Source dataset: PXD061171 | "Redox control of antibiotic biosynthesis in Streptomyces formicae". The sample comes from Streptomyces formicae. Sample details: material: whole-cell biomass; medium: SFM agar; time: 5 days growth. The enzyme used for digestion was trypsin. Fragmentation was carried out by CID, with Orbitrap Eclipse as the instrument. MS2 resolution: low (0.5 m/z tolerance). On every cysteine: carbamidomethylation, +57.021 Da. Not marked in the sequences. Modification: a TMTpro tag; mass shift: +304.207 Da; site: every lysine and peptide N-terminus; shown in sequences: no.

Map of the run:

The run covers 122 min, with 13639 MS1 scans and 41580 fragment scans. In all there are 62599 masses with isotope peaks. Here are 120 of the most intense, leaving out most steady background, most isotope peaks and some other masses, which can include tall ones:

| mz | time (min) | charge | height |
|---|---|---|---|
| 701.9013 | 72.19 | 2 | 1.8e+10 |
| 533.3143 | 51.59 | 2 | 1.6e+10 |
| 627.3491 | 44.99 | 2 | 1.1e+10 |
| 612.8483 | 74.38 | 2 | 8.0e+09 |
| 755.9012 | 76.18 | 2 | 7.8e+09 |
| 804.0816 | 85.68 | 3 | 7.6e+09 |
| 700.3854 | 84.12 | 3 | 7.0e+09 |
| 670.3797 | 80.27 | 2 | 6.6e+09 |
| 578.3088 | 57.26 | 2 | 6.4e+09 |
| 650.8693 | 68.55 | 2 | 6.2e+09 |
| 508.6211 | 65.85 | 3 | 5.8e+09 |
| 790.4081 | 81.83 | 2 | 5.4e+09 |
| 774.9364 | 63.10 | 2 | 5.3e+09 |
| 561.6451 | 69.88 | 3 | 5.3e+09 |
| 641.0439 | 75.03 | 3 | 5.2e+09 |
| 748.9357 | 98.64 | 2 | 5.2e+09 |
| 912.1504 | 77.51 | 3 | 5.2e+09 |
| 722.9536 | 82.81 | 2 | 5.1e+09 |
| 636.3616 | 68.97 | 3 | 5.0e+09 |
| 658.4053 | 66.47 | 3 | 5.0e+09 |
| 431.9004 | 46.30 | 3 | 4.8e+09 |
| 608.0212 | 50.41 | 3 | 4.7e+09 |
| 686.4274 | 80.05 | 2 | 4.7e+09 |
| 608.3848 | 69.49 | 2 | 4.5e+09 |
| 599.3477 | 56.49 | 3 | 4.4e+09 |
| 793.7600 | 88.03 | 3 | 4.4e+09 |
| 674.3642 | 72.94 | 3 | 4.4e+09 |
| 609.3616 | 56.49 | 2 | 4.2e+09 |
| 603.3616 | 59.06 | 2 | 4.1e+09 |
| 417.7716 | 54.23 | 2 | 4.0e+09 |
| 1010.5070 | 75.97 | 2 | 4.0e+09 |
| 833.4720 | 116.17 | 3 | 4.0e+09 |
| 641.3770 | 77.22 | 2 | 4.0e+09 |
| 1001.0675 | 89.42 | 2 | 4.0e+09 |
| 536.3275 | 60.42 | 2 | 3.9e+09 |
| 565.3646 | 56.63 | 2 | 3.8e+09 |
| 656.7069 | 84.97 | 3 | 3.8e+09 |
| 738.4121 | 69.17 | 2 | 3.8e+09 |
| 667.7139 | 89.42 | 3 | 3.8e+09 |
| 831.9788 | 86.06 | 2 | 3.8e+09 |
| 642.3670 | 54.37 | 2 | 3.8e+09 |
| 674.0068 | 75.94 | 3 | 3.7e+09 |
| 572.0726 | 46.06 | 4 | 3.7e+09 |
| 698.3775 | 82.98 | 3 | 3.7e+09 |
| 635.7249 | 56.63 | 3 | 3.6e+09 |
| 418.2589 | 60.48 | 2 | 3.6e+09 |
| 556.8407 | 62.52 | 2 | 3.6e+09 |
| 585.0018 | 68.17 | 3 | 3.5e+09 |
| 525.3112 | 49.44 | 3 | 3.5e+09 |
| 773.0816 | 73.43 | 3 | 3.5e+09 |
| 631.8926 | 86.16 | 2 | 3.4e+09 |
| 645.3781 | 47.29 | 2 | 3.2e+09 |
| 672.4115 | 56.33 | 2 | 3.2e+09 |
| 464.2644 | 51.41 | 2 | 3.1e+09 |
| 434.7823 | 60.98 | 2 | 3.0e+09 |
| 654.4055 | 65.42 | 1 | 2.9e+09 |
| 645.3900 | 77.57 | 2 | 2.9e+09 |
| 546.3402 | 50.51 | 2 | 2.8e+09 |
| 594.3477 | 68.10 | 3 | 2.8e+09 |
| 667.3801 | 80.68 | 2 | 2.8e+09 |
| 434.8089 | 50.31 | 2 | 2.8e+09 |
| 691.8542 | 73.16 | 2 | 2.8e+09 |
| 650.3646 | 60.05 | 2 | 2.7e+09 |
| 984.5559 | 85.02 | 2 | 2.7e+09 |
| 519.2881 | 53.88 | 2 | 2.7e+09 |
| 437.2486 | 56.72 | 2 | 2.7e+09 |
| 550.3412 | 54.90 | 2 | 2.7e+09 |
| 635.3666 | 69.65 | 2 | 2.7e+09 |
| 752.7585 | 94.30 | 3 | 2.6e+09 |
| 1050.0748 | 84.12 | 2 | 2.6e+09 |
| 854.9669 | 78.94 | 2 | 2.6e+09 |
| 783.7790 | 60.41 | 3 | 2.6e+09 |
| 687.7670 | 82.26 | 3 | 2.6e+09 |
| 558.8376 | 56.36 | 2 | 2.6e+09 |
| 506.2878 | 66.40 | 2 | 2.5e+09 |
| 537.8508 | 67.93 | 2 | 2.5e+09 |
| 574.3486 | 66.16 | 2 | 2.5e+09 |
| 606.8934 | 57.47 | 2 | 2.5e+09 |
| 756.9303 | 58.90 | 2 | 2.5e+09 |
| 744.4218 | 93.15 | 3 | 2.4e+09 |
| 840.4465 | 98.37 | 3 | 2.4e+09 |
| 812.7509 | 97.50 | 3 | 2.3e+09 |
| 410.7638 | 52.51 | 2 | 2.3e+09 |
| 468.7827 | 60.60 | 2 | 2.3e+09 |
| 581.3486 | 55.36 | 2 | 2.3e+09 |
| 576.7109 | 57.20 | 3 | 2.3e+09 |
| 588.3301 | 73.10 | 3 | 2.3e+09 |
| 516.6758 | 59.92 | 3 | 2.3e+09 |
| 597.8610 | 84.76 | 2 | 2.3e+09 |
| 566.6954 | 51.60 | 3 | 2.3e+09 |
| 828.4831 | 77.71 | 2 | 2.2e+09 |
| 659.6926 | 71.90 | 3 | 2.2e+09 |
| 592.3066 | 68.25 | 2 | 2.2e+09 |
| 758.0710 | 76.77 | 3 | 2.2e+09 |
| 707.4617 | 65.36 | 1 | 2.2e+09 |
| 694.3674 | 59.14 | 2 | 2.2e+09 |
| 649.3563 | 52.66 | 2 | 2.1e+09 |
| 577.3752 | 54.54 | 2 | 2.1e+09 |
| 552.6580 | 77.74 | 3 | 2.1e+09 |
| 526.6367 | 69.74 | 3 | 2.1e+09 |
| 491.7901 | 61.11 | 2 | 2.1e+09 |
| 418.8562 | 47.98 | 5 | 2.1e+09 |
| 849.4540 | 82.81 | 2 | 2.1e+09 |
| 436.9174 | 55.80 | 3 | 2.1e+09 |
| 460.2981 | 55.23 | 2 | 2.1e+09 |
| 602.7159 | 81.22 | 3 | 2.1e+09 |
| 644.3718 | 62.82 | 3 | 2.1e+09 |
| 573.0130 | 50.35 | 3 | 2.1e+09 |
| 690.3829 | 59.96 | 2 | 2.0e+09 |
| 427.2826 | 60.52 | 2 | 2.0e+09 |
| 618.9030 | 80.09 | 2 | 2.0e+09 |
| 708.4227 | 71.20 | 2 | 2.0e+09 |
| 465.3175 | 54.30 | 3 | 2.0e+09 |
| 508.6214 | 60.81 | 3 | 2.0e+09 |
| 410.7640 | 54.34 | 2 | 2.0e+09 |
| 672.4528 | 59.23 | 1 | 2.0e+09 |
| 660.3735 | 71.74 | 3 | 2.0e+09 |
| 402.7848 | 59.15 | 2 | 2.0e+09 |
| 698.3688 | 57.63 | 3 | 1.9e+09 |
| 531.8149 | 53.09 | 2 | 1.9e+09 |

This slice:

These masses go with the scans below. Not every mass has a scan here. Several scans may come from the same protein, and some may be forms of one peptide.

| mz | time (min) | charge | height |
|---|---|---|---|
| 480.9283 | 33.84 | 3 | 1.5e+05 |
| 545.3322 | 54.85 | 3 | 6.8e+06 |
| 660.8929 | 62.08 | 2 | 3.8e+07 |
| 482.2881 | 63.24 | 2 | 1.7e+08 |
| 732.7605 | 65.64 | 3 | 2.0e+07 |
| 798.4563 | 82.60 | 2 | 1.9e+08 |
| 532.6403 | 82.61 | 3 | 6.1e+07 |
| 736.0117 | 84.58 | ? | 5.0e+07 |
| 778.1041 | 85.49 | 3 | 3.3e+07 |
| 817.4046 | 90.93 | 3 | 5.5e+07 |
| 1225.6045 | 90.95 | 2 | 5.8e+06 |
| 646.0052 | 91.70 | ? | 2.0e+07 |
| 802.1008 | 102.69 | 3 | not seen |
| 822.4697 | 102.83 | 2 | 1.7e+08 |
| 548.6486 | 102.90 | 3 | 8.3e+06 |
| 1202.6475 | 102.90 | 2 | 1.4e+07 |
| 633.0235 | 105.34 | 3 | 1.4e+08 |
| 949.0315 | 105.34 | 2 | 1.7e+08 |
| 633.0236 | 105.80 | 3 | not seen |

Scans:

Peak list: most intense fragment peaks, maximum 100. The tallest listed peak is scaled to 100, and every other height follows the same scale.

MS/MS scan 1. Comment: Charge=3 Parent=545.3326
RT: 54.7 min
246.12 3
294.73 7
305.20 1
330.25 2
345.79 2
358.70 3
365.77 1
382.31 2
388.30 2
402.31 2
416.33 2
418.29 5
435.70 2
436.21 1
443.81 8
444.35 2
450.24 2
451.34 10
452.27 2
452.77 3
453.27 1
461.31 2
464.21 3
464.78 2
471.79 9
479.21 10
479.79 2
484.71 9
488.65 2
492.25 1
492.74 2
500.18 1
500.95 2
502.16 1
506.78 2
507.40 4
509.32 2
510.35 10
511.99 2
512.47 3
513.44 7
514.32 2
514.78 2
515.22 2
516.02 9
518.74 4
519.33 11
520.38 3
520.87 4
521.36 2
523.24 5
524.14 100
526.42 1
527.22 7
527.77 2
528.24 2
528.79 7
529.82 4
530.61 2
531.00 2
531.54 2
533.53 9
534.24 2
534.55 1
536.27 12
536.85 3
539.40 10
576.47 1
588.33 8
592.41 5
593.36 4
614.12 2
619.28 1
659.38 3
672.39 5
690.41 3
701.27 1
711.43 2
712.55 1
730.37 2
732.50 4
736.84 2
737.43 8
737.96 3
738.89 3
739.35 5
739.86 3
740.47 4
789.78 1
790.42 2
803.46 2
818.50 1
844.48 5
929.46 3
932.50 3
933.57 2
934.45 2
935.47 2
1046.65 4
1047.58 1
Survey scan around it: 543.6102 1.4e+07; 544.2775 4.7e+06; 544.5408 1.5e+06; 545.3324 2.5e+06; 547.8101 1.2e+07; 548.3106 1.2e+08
First choice: TVNALTAAHK (prob. 80%); else something else (prob. 20%)
Source protein: ParA family protein (J4032_24880, A0ABY3WNR8), if the peptide is right
Peaks accounted for:
443.81  b6-H2O^2+
451.34  y1
452.27  y1 13C
479.21  b7-H2O^2+
524.14  b8^2+
539.40  prec-H2O^3+
588.33  y2
592.41  b9^2+
659.38  y3
672.39  b4-H2O
690.41  b4
1046.65  b8
1047.58  b8 13C

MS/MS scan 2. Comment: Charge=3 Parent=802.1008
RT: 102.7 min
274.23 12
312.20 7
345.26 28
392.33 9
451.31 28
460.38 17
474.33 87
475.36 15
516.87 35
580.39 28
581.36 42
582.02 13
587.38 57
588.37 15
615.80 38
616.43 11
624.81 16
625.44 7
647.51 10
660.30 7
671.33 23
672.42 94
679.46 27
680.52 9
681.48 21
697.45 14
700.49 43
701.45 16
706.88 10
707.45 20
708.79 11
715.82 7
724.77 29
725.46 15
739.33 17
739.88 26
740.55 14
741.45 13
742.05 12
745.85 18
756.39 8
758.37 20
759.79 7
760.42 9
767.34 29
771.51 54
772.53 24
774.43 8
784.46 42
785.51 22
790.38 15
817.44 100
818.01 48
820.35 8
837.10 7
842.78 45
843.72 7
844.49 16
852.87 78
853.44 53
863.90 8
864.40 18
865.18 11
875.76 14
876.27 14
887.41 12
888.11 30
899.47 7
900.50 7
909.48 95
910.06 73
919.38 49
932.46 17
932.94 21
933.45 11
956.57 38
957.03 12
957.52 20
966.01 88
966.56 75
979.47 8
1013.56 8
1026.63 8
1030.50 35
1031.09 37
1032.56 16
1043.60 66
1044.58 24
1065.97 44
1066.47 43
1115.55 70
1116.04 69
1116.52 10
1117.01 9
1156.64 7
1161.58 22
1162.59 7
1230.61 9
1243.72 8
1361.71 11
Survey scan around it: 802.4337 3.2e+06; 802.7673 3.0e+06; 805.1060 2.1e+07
First choice: SPEDSVLESLSNAALLEAVR (prob. 99%)
Source protein: Putative RNA polymerase sigma factor (KY5_4536c, A0A291QDJ5)
Peaks accounted for:
274.23  y2
345.26  y3
392.33  b1
474.33  y4
475.36  y4 13C
587.38  y5
588.37  y5 13C
672.42  b10-H2O^2+
681.48  b10^2+
700.49  y6
701.45  y6 13C
715.82  b11-H2O^2+
771.51  y7
772.53  y7 13C
817.44  b13^2+
820.35  b5
852.87  b14^2+
900.50  b15-H2O^2+
909.48  b15^2+
919.38  b6
956.57  y9
957.03  b16-H2O^2+
966.01  b16^2+
1026.63  y10-NH3
1030.50  b17^2+
1032.56  b7
1043.60  y10
1044.58  y10 13C
1065.97  b18^2+
1115.55  b19^2+
1156.64  y11
1161.58  b8
1162.59  b8 13C
1230.61  b9-H2O
1243.72  y12
1361.71  b10

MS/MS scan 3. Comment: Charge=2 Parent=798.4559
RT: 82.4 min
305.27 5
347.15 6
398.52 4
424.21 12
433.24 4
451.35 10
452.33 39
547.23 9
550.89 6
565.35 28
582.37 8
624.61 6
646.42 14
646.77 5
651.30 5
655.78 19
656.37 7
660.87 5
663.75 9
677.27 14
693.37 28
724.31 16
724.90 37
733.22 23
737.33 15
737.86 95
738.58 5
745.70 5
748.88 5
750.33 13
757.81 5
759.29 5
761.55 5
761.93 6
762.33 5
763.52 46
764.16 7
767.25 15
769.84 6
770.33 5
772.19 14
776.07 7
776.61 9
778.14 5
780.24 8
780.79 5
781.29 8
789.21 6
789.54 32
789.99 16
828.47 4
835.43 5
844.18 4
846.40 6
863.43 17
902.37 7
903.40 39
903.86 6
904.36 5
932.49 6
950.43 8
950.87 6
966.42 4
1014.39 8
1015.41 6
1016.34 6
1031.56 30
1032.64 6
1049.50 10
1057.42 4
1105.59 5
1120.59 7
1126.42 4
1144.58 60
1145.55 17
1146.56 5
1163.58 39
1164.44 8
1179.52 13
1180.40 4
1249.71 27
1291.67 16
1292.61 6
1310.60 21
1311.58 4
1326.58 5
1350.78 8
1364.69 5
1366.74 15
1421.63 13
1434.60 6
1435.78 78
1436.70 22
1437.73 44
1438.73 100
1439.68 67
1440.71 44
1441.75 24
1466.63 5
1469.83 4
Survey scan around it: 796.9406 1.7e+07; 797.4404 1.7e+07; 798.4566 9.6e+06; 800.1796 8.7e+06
First choice: FLQGLSVAETAR (prob. 99%)
Source protein: Putative RNA polymerase sigma factor (KY5_4536c, A0A291QDJ5)
Peaks accounted for:
347.15  y3
424.21  a1
452.33  b1 or y9^2+
547.23  y5
565.35  b2
646.42  y6
693.37  b3
733.22  y7
750.33  b4
789.54  prec-H2O^2+
828.47  y8-H2O
835.43  a5
863.43  b5
903.40  y9
932.49  b6-H2O
950.43  b6
1014.39  y10-NH3
1031.56  y10
1049.50  b7
1120.59  b8
1144.58  y11
1145.55  y11 13C
1249.71  b9
1350.78  b10
1421.63  b11

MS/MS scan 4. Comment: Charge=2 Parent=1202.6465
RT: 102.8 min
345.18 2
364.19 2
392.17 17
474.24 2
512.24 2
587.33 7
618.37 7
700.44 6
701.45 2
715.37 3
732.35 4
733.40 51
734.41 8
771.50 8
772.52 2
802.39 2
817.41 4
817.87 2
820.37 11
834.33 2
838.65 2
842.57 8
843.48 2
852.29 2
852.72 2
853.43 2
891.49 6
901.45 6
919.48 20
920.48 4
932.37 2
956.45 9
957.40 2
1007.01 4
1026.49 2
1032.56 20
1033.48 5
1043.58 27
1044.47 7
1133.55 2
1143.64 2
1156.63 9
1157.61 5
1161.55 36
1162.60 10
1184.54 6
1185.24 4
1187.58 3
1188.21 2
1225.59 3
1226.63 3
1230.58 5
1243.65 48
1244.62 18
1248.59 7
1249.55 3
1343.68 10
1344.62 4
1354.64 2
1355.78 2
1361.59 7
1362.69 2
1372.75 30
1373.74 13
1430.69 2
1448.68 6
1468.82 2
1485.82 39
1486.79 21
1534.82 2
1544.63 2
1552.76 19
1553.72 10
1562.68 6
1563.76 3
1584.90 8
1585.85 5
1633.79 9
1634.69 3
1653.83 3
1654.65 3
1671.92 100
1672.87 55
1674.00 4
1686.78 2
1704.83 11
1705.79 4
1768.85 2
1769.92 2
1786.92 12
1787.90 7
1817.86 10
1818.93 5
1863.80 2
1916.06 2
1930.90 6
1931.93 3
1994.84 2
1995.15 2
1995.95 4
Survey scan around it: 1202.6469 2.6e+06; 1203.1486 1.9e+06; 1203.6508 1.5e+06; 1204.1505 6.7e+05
Same neutral mass as scan 2, in a different charge state and at about the same time. Shared peaks include scan 2's y4, y5, y6, y7, y9, y10, y11 and y12.
First choice: SPEDSVLESLSNAALLEAVR (prob. 99%)
Source protein: Putative RNA polymerase sigma factor (KY5_4536c, A0A291QDJ5)
Peaks accounted for:
345.18  y3
364.19  a1
392.17  b1
474.24  y4
587.33  y5
618.37  b3
700.44  y6
701.45  y6 13C
715.37  b4-H2O
733.40  b4
734.41  b4 13C
771.50  y7
772.52  y7 13C
802.39  b5-H2O
820.37  b5
842.57  y8
843.48  y8 13C
891.49  a6
901.45  b6-H2O
919.48  b6
920.48  b6 13C
956.45  y9
957.40  y9 13C
1007.01  y19^2+
1032.56  b7
1033.48  b7 13C
1043.58  y10
1044.47  y10 13C
1133.55  a8
1156.63  y11
1157.61  y11 13C
1161.55  b8
1162.60  b8 13C
1225.59  y12-H2O
1230.58  b9-H2O
1243.65  y12
1244.62  y12 13C
1248.59  b9
1249.55  b9 13C
1343.68  b10-H2O
1344.62  b10-H2O 13C
1355.78  y13-NH3
1361.59  b10
1362.69  b10 13C
1372.75  y13
1373.74  y13 13C
1430.69  b11-H2O
1448.68  b11
1468.82  y14-NH3
1485.82  y14
1486.79  y14 13C
1534.82  a12
1562.68  b12
1563.76  b12 13C
1584.90  y15
1585.85  y15 13C
1633.79  b13
1634.69  b13 13C
1653.83  y16-H2O
1654.65  y16-H2O 13C
1671.92  y16
1672.87  y16 13C
1686.78  b14-H2O
1704.83  b14
1705.79  b14 13C
1768.85  y17-H2O
1786.92  y17
1787.90  y17 13C
1817.86  b15
1818.93  b15 13C
1916.06  y18
1930.90  b16
1931.93  b16 13C
1995.95  y19-NH3

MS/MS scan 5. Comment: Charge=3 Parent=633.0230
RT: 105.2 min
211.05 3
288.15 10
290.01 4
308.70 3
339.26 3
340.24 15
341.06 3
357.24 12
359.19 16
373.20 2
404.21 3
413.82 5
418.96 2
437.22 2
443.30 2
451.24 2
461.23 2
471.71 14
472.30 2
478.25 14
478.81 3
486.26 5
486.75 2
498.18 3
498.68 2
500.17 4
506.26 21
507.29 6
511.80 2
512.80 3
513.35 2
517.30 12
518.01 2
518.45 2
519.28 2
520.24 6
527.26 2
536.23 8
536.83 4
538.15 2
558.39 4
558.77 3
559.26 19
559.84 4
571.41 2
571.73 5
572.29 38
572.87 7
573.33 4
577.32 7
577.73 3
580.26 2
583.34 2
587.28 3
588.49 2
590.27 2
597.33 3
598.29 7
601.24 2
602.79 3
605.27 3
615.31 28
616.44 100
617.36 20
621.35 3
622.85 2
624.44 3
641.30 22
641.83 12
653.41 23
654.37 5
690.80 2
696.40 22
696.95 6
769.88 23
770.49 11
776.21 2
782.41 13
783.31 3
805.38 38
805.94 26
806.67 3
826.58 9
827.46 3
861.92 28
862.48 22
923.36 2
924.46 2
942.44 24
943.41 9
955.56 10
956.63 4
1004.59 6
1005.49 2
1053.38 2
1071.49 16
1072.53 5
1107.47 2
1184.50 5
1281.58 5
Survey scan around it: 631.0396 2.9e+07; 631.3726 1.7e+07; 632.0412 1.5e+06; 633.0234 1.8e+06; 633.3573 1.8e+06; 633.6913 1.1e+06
First choice: VIVPLECEFFALR (prob. 99%)
Source protein: ParA family protein (J4032_24880, A0ABY3WNR8)
Peaks accounted for:
288.15  y2
357.24  b4^2+
359.19  y3
404.21  b1
471.71  y7^2+
478.25  b6^2+
506.26  y4
507.29  y4 13C
517.30  b2
536.23  y8^2+
558.39  b7^2+
616.44  b3
617.36  b3 13C
622.85  b8^2+
641.30  y10^2+
653.41  y5
654.37  y5 13C
696.40  b9^2+
769.88  b10^2+
782.41  y6
783.31  y6 13C
805.38  b11^2+
826.58  b5
827.46  b5 13C
861.92  b12^2+
942.44  y7
943.41  y7 13C
955.56  b6
956.63  b6 13C
1071.49  y8
1072.53  y8 13C
1184.50  y9
1281.58  y10

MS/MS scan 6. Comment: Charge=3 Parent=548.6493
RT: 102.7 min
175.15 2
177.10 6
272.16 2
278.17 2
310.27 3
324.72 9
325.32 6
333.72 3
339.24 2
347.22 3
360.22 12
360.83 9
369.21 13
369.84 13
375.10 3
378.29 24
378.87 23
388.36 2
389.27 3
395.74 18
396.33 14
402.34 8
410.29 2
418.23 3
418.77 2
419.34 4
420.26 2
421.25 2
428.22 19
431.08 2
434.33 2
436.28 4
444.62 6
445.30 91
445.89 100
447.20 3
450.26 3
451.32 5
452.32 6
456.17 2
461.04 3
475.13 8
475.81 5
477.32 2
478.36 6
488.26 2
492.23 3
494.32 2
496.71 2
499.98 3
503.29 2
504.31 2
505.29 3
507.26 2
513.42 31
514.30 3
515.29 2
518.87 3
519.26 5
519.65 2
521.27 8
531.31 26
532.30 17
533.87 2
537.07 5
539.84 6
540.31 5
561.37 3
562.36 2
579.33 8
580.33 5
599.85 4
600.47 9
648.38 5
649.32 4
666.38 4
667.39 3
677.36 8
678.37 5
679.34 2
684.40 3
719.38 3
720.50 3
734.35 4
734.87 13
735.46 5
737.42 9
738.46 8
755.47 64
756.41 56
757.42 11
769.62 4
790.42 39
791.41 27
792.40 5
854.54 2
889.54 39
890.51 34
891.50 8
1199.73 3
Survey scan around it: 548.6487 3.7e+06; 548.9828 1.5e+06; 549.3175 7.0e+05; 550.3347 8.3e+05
First choice: WDALVPVLPATSA (prob. 99%)
Source protein: Secreted protein (KY5_3949, A0A291QBU8)
Peaks accounted for:
177.10  y2
278.17  y3
395.74  b4^2+
428.22  y5-H2O
445.30  b5^2+
677.36  b3
678.37  b3 13C
734.87  b11^2+
737.42  y8-H2O
755.47  y8
790.42  b4
854.54  y9
889.54  b5

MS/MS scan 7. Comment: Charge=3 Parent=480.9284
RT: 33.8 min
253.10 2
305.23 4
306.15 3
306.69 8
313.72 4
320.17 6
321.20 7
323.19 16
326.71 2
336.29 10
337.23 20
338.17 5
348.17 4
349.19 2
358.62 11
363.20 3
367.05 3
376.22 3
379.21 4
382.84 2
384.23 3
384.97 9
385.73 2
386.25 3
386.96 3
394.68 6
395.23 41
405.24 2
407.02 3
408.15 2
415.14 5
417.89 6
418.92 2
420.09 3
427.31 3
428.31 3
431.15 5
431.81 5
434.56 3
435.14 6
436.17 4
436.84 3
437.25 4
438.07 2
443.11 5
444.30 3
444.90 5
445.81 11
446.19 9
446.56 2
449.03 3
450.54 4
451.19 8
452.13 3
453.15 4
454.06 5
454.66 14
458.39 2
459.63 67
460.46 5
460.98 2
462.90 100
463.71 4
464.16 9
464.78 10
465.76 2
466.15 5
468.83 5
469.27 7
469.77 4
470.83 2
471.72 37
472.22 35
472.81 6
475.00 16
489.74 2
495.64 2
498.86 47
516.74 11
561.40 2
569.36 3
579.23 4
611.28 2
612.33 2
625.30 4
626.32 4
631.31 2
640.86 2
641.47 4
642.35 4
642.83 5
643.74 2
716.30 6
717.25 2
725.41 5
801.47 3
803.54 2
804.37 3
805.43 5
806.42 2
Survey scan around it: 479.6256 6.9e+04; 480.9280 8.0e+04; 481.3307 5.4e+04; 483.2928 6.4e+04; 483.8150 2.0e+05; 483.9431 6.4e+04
First choice: GHLLHQM[+15.9949]ER (prob. 85%); else something else (prob. 15%)
Source protein: Transcriptional regulator, Cro/CI family (KY5_6882c, A0A291QJA9)
Peaks accounted for:
358.62  y5^2+
451.19  y3
452.13  y3 13C
462.90  y7-H2O^2+
471.72  y7^2+
475.00  prec-H2O^3+
579.23  y4
612.33  b3
716.30  y5
717.25  y5 13C
725.41  b4

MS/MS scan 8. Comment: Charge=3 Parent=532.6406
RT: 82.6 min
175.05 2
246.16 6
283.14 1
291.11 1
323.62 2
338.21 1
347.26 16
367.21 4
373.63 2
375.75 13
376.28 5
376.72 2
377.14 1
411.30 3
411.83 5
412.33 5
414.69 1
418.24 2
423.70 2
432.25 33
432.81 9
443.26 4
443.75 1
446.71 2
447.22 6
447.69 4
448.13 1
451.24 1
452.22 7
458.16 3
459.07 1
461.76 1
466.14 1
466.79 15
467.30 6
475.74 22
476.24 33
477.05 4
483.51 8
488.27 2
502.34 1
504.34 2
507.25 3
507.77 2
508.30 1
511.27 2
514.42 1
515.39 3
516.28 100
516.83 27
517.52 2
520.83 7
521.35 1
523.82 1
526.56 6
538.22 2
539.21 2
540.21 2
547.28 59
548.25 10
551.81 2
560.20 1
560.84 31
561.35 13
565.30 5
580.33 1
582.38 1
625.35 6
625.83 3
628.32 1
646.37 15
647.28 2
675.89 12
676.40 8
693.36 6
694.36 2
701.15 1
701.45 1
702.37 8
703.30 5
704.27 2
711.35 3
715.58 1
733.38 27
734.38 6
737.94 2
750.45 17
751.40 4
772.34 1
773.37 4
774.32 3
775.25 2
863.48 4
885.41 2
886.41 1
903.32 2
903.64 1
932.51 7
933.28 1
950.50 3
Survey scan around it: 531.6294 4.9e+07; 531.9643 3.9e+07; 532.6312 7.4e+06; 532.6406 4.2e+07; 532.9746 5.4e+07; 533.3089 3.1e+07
The same neutral mass as scan 3, in a different charge state and at about the same time. Shared peaks include scan 3's b3, b4, b5, b6, y3, y5, y6 and y7.
First choice: FLQGLSVAETAR (prob. 99%)
Source protein: Putative RNA polymerase sigma factor (KY5_4536c, A0A291QDJ5)
Peaks accounted for:
246.16  y2
323.62  y6^2+
347.26  y3
367.21  y7^2+
375.75  b4^2+
432.25  b5^2+
466.79  b6-H2O^2+
475.74  b6^2+
476.24  y4
477.05  y4 13C
516.28  y10^2+
547.28  y5
548.25  y5 13C
560.84  b8^2+
565.30  b2
625.35  b9^2+
646.37  y6
647.28  y6 13C
675.89  b10^2+
693.36  b3
694.36  b3 13C
702.37  b11-H2O^2+
711.35  b11^2+
733.38  y7
734.38  y7 13C
750.45  b4
751.40  b4 13C
863.48  b5
932.51  b6-H2O
950.50  b6

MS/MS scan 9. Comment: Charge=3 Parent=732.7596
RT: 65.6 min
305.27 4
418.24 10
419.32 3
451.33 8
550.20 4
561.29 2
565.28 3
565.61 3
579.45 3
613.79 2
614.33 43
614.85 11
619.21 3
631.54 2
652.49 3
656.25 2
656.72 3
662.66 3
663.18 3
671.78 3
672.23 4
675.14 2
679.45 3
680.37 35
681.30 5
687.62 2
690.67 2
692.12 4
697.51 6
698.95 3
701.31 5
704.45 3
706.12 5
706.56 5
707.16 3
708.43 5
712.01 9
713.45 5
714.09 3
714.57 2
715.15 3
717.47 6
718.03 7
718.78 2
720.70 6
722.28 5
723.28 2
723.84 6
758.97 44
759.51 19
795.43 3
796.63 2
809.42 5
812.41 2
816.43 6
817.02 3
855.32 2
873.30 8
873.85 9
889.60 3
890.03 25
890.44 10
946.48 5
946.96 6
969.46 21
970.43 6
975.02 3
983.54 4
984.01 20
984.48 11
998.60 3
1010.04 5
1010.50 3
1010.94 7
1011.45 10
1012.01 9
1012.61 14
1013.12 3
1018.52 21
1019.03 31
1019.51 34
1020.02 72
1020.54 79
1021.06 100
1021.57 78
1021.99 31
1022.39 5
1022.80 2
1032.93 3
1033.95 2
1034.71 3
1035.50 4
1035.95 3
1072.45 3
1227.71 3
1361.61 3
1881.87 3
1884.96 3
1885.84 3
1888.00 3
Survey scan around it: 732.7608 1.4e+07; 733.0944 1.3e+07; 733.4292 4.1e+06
First choice: LFSTTDKDTQK (prob. 99%)
Source protein: Bacterial bifunctional deaminase-reductase C-terminal domain-containing protein (KY5_7803, A0A291QM73)
Peaks accounted for:
418.24  b1
419.32  b1 13C
451.33  y1
561.29  y2-H2O
565.28  b2
579.45  y2
614.33  y5^2+
652.49  b3
671.78  y6^2+
680.37  y3
681.30  y3 13C
722.28  y7^2+
758.97  b8^2+
795.43  y4
809.42  b9^2+
816.43  y9^2+
873.85  b10^2+
890.03  y10^2+
969.46  b6
970.43  b6 13C
1227.71  y5

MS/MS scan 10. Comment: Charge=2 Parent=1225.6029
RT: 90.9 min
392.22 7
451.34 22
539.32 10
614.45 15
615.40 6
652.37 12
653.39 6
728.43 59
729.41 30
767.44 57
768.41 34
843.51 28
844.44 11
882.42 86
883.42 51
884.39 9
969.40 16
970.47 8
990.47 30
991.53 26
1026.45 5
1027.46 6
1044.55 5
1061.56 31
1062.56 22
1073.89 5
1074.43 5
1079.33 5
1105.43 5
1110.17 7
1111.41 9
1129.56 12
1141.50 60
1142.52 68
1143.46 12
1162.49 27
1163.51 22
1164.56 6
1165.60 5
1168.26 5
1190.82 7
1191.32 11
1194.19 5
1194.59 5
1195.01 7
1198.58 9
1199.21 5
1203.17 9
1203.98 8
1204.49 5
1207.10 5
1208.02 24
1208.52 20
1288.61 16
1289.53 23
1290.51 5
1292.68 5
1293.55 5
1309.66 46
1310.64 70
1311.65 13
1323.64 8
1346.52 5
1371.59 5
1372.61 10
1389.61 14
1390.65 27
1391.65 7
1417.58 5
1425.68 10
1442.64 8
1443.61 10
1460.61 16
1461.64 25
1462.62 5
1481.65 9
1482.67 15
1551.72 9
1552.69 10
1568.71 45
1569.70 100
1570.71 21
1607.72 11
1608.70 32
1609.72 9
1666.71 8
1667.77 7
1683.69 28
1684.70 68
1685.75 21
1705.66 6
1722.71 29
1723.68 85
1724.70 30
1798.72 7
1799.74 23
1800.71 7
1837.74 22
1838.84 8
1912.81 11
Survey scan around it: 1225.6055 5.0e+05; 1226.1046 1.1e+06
First choice: SFLDDSGDFTAFDNYK (prob. 99%)
Source protein: ABC alpha-glucoside transporter, inner membrane subunit AglF (KY5_3137, A0A291Q9J9)
Peaks accounted for:
392.22  b1
451.34  y1
539.32  b2
614.45  y2
615.40  y2 13C
652.37  b3
653.39  b3 13C
728.43  y3
729.41  y3 13C
767.44  b4
768.41  b4 13C
843.51  y4
844.44  y4 13C
882.42  b5
883.42  b5 13C
969.40  b6
970.47  b6 13C
990.47  y5
1026.45  b7
1044.55  y6-NH3
1061.56  y6
1062.56  y6 13C
1141.50  b8
1162.49  y7
1163.51  y7 13C
1288.61  b9
1292.68  y8-NH3
1293.55  y8-NH3 13C
1309.66  y8
1371.59  b10-H2O
1389.61  b10
1442.64  b11-H2O
1460.61  b11
1481.65  y10
1551.72  y11-NH3
1552.69  y11-NH3 13C
1568.71  y11
1607.72  b12
1666.71  y12-NH3
1667.77  y12-NH3 13C
1683.69  y12
1722.71  b13
1798.72  y13

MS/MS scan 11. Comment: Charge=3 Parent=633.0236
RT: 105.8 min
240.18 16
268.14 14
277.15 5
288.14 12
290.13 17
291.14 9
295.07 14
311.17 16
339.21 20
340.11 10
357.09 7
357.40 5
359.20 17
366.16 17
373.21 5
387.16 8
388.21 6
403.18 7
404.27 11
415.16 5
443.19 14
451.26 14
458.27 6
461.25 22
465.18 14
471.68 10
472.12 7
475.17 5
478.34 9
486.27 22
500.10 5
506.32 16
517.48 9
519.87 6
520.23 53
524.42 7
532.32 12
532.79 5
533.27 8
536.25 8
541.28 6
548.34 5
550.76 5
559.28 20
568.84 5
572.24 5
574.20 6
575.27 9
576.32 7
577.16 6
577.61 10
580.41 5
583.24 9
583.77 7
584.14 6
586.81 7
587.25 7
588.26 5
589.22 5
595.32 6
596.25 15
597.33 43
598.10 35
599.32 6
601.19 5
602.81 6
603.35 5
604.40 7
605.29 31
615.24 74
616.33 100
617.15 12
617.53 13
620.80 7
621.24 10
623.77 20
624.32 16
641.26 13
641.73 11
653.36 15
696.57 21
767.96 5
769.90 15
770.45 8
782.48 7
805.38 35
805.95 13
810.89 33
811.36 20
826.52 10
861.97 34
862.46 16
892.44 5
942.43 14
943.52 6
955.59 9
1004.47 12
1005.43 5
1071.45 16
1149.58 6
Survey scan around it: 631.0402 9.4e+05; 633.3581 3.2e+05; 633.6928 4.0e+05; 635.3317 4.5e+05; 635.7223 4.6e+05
The same precursor as scan 5. Recurring here: scan 5's y4, y5, y6, y7, y7^2+, y8, y8^2+ and y10^2+.
First choice: VIVPLECEFFALR (prob. 99%)
Source protein: ParA family protein (J4032_24880, A0ABY3WNR8)
Peaks accounted for:
288.14  y2
359.20  y3
404.27  b1
471.68  y7^2+
478.34  b6^2+
506.32  y4
517.48  b2
536.25  y8^2+
616.33  b3
617.15  b3 13C
641.26  y10^2+
653.36  y5
696.57  b9^2+
769.90  b10^2+
782.48  y6
805.38  b11^2+
826.52  b5
861.97  b12^2+
942.43  y7
943.52  y7 13C
955.59  b6
1071.45  y8

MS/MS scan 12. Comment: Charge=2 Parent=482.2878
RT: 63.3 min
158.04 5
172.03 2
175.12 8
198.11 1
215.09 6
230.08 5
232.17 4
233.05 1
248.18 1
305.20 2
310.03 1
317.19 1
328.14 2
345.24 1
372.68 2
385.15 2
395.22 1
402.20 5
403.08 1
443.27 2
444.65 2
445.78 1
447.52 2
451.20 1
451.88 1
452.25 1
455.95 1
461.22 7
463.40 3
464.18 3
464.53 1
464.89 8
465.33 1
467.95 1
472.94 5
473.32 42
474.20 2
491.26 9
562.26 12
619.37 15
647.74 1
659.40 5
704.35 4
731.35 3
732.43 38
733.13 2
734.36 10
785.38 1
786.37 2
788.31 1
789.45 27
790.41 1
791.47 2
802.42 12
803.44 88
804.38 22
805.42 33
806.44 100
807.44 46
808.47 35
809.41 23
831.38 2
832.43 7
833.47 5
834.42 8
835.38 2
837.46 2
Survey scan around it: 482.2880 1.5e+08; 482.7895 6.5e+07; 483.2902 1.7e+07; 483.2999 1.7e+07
First choice: none found

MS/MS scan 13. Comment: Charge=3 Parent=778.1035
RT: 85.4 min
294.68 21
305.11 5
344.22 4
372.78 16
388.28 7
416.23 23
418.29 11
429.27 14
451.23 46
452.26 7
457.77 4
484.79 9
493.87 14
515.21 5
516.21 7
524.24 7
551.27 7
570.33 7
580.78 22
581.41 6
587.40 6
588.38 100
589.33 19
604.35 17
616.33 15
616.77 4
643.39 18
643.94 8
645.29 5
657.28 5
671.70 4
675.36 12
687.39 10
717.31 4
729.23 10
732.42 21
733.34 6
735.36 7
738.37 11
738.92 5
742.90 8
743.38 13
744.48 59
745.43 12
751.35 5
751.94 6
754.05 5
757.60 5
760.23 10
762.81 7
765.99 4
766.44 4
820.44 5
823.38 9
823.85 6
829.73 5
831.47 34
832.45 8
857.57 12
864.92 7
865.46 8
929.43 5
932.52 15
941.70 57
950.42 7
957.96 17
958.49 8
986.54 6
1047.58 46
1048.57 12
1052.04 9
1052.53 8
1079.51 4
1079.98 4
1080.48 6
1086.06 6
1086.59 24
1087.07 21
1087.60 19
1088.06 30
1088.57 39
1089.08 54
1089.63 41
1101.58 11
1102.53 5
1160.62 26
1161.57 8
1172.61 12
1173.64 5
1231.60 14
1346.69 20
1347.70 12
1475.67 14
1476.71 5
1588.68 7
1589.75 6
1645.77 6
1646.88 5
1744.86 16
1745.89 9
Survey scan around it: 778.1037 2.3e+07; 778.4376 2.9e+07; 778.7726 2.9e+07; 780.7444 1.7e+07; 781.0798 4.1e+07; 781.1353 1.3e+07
First choice: LGEAGVTDIADELGVHK (prob. 99%)
Source protein: Glycerol operon regulatory protein (KY5_1138, A0A291Q3T5)
Peaks accounted for:
294.68  y2^2+
344.22  y3^2+
372.78  y4^2+
416.23  b6^2+
418.29  b1
429.27  y5^2+ or y9^3+
451.23  y1
452.26  y1 13C
493.87  y6^2+
524.24  b8^2+
551.27  y7^2+
570.33  y2-H2O
580.78  b9^2+
588.38  y2
589.33  y2 13C
604.35  b3
616.33  b10^2+
643.39  y9^2+
657.28  b4-H2O
675.36  b4
687.39  y3
732.42  b5
733.34  b5 13C
738.37  b12^2+
742.90  y11-NH3^2+ or y11-H2O^2+
744.48  y4
745.43  y4 13C
751.35  y11^2+
820.44  y13-H2O^2+
823.38  b14^2+
829.73  y13^2+
831.47  b6
832.45  b6 13C
857.57  y5
865.46  y14^2+
929.43  y15^2+
932.52  b7
941.70  b16^2+
957.96  y16^2+
986.54  y6
1047.58  b8
1048.57  b8 13C
1101.58  y7
1102.53  y7 13C
1160.62  b9
1161.57  b9 13C
1172.61  y8
1173.64  y8 13C
1231.60  b10
1346.69  b11
1347.70  b11 13C
1475.67  b12
1476.71  b12 13C
1588.68  b13
1589.75  b13 13C
1645.77  b14
1646.88  b14 13C
1744.86  b15
1745.89  b15 13C

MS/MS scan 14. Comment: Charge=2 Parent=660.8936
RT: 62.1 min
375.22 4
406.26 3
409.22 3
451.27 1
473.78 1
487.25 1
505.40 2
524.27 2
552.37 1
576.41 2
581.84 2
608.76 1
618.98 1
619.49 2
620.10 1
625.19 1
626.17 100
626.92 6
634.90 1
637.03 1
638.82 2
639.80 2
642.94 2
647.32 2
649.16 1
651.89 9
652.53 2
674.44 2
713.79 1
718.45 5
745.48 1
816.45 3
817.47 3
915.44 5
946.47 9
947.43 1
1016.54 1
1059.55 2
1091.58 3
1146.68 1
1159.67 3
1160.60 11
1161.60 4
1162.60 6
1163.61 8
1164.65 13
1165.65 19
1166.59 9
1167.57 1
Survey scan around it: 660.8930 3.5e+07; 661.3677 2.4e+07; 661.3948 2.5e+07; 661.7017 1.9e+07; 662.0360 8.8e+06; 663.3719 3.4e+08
First choice: TVAAAVELSR (prob. 99%)
Source protein: Glycerol operon regulatory protein (KY5_1138, A0A291Q3T5)
Peaks accounted for:
375.22  y3
406.26  b1
505.40  b2
651.89  prec-H2O^2+
718.45  b5
816.45  y8
817.47  b6
915.44  y9
946.47  b7
947.43  b7 13C
1059.55  b8

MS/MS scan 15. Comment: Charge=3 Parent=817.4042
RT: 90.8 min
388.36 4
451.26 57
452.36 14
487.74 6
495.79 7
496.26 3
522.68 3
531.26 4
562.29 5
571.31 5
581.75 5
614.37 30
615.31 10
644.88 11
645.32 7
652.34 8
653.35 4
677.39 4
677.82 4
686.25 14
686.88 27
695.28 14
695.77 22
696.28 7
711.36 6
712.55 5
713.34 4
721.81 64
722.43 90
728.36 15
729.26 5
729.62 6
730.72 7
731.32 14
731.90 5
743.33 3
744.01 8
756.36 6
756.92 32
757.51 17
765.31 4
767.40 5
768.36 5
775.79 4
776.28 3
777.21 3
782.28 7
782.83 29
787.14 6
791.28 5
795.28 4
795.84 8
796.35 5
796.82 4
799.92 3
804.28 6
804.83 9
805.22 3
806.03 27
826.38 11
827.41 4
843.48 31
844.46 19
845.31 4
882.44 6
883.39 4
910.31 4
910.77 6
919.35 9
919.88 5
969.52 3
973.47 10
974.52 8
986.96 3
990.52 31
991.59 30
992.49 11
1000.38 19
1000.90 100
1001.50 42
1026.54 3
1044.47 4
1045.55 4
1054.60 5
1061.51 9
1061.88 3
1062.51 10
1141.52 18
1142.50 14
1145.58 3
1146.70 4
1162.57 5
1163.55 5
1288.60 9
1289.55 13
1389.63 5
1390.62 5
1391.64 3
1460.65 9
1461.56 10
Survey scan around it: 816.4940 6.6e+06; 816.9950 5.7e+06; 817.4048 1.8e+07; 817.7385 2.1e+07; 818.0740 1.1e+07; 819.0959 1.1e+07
Same neutral mass as scan 10, in a different charge state and at about the same time. Shared peaks include scan 10's b11, y1, y2, y3, y4, y5, y6 and y7.
First choice: SFLDDSGDFTAFDNYK (prob. 99%)
Source protein: ABC alpha-glucoside transporter, inner membrane subunit AglF (KY5_3137, A0A291Q9J9)
Peaks accounted for:
451.26  y1
452.36  y1 13C
571.31  b8^2+
614.37  y2
615.31  y2 13C
644.88  b9^2+
652.34  b3
653.35  b3 13C
686.25  b10-H2O^2+
695.77  b10^2+
711.36  y3-NH3
721.81  b11-H2O^2+
728.36  y3
729.26  y3 13C
731.32  b11^2+
767.40  b4
804.83  b12^2+
826.38  y4-NH3
827.41  y4-NH3 13C
843.48  y4
844.46  y4 13C
882.44  b5
883.39  b5 13C
919.35  b14^2+
969.52  b6
973.47  y5-NH3
974.52  y5-NH3 13C
990.52  y5
1000.90  b15^2+
1026.54  b7
1044.47  y6-NH3
1061.51  y6
1141.52  b8
1142.50  b8 13C
1145.58  y7-NH3
1162.57  y7
1288.60  b9
1389.63  b10
1390.62  b10 13C
1460.65  b11

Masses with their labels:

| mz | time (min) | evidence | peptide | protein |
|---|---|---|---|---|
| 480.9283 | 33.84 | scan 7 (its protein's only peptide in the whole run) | GHLLHQM[+15.9949]ER | Transcriptional regulator, Cro/CI family (A0A291QJA9) (rests on one peptide) |
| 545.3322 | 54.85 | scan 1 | TVNALTAAHK (uncertain) | ParA family protein (A0ABY3WNR8), if the peptide is right |
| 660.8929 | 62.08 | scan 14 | TVAAAVELSR | Glycerol operon regulatory protein (A0A291Q3T5) |
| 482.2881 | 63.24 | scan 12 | unassigned | - |
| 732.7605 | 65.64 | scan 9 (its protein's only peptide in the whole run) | LFSTTDKDTQK | Bacterial bifunctional deaminase-reductase C-terminal domain-containing protein (A0A291QM73) (rests on one peptide) |
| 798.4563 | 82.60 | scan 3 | FLQGLSVAETAR | Putative RNA polymerase sigma factor (A0A291QDJ5) |
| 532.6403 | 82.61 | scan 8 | FLQGLSVAETAR | Putative RNA polymerase sigma factor (A0A291QDJ5) |
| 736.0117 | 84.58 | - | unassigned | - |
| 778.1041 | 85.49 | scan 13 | LGEAGVTDIADELGVHK | Glycerol operon regulatory protein (A0A291Q3T5) |
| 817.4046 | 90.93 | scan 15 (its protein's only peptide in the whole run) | SFLDDSGDFTAFDNYK | ABC alpha-glucoside transporter, inner membrane subunit AglF (A0A291Q9J9) (rests on one peptide) |
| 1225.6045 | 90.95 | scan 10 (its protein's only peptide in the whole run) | SFLDDSGDFTAFDNYK | ABC alpha-glucoside transporter, inner membrane subunit AglF (A0A291Q9J9) (rests on one peptide) |
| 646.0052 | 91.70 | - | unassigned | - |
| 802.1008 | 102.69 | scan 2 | SPEDSVLESLSNAALLEAVR | Putative RNA polymerase sigma factor (A0A291QDJ5) |
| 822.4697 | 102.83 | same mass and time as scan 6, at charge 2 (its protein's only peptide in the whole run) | WDALVPVLPATSA | Secreted protein (A0A291QBU8) (rests on one peptide) |
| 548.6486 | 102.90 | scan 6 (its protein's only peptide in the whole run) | WDALVPVLPATSA | Secreted protein (A0A291QBU8) (rests on one peptide) |
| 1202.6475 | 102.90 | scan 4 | SPEDSVLESLSNAALLEAVR | Putative RNA polymerase sigma factor (A0A291QDJ5) |
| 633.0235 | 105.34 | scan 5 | VIVPLECEFFALR | ParA family protein (A0ABY3WNR8) |
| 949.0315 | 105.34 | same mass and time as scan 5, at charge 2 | VIVPLECEFFALR | ParA family protein (A0ABY3WNR8) |
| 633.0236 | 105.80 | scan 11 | VIVPLECEFFALR | ParA family protein (A0ABY3WNR8) |

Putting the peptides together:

- Scans 2, 3, 4 and 8: 2 peptides of Putative RNA polymerase sigma factor (KY5_4536c, A0A291QDJ5). These scans cover residues 199-218 and 232-243 of its 272 residues.
- Scans 13 and 14: 2 peptides of Glycerol operon regulatory protein (KY5_1138, A0A291Q3T5). These scans cover residues 46-62 and 261-270 of its 276 residues.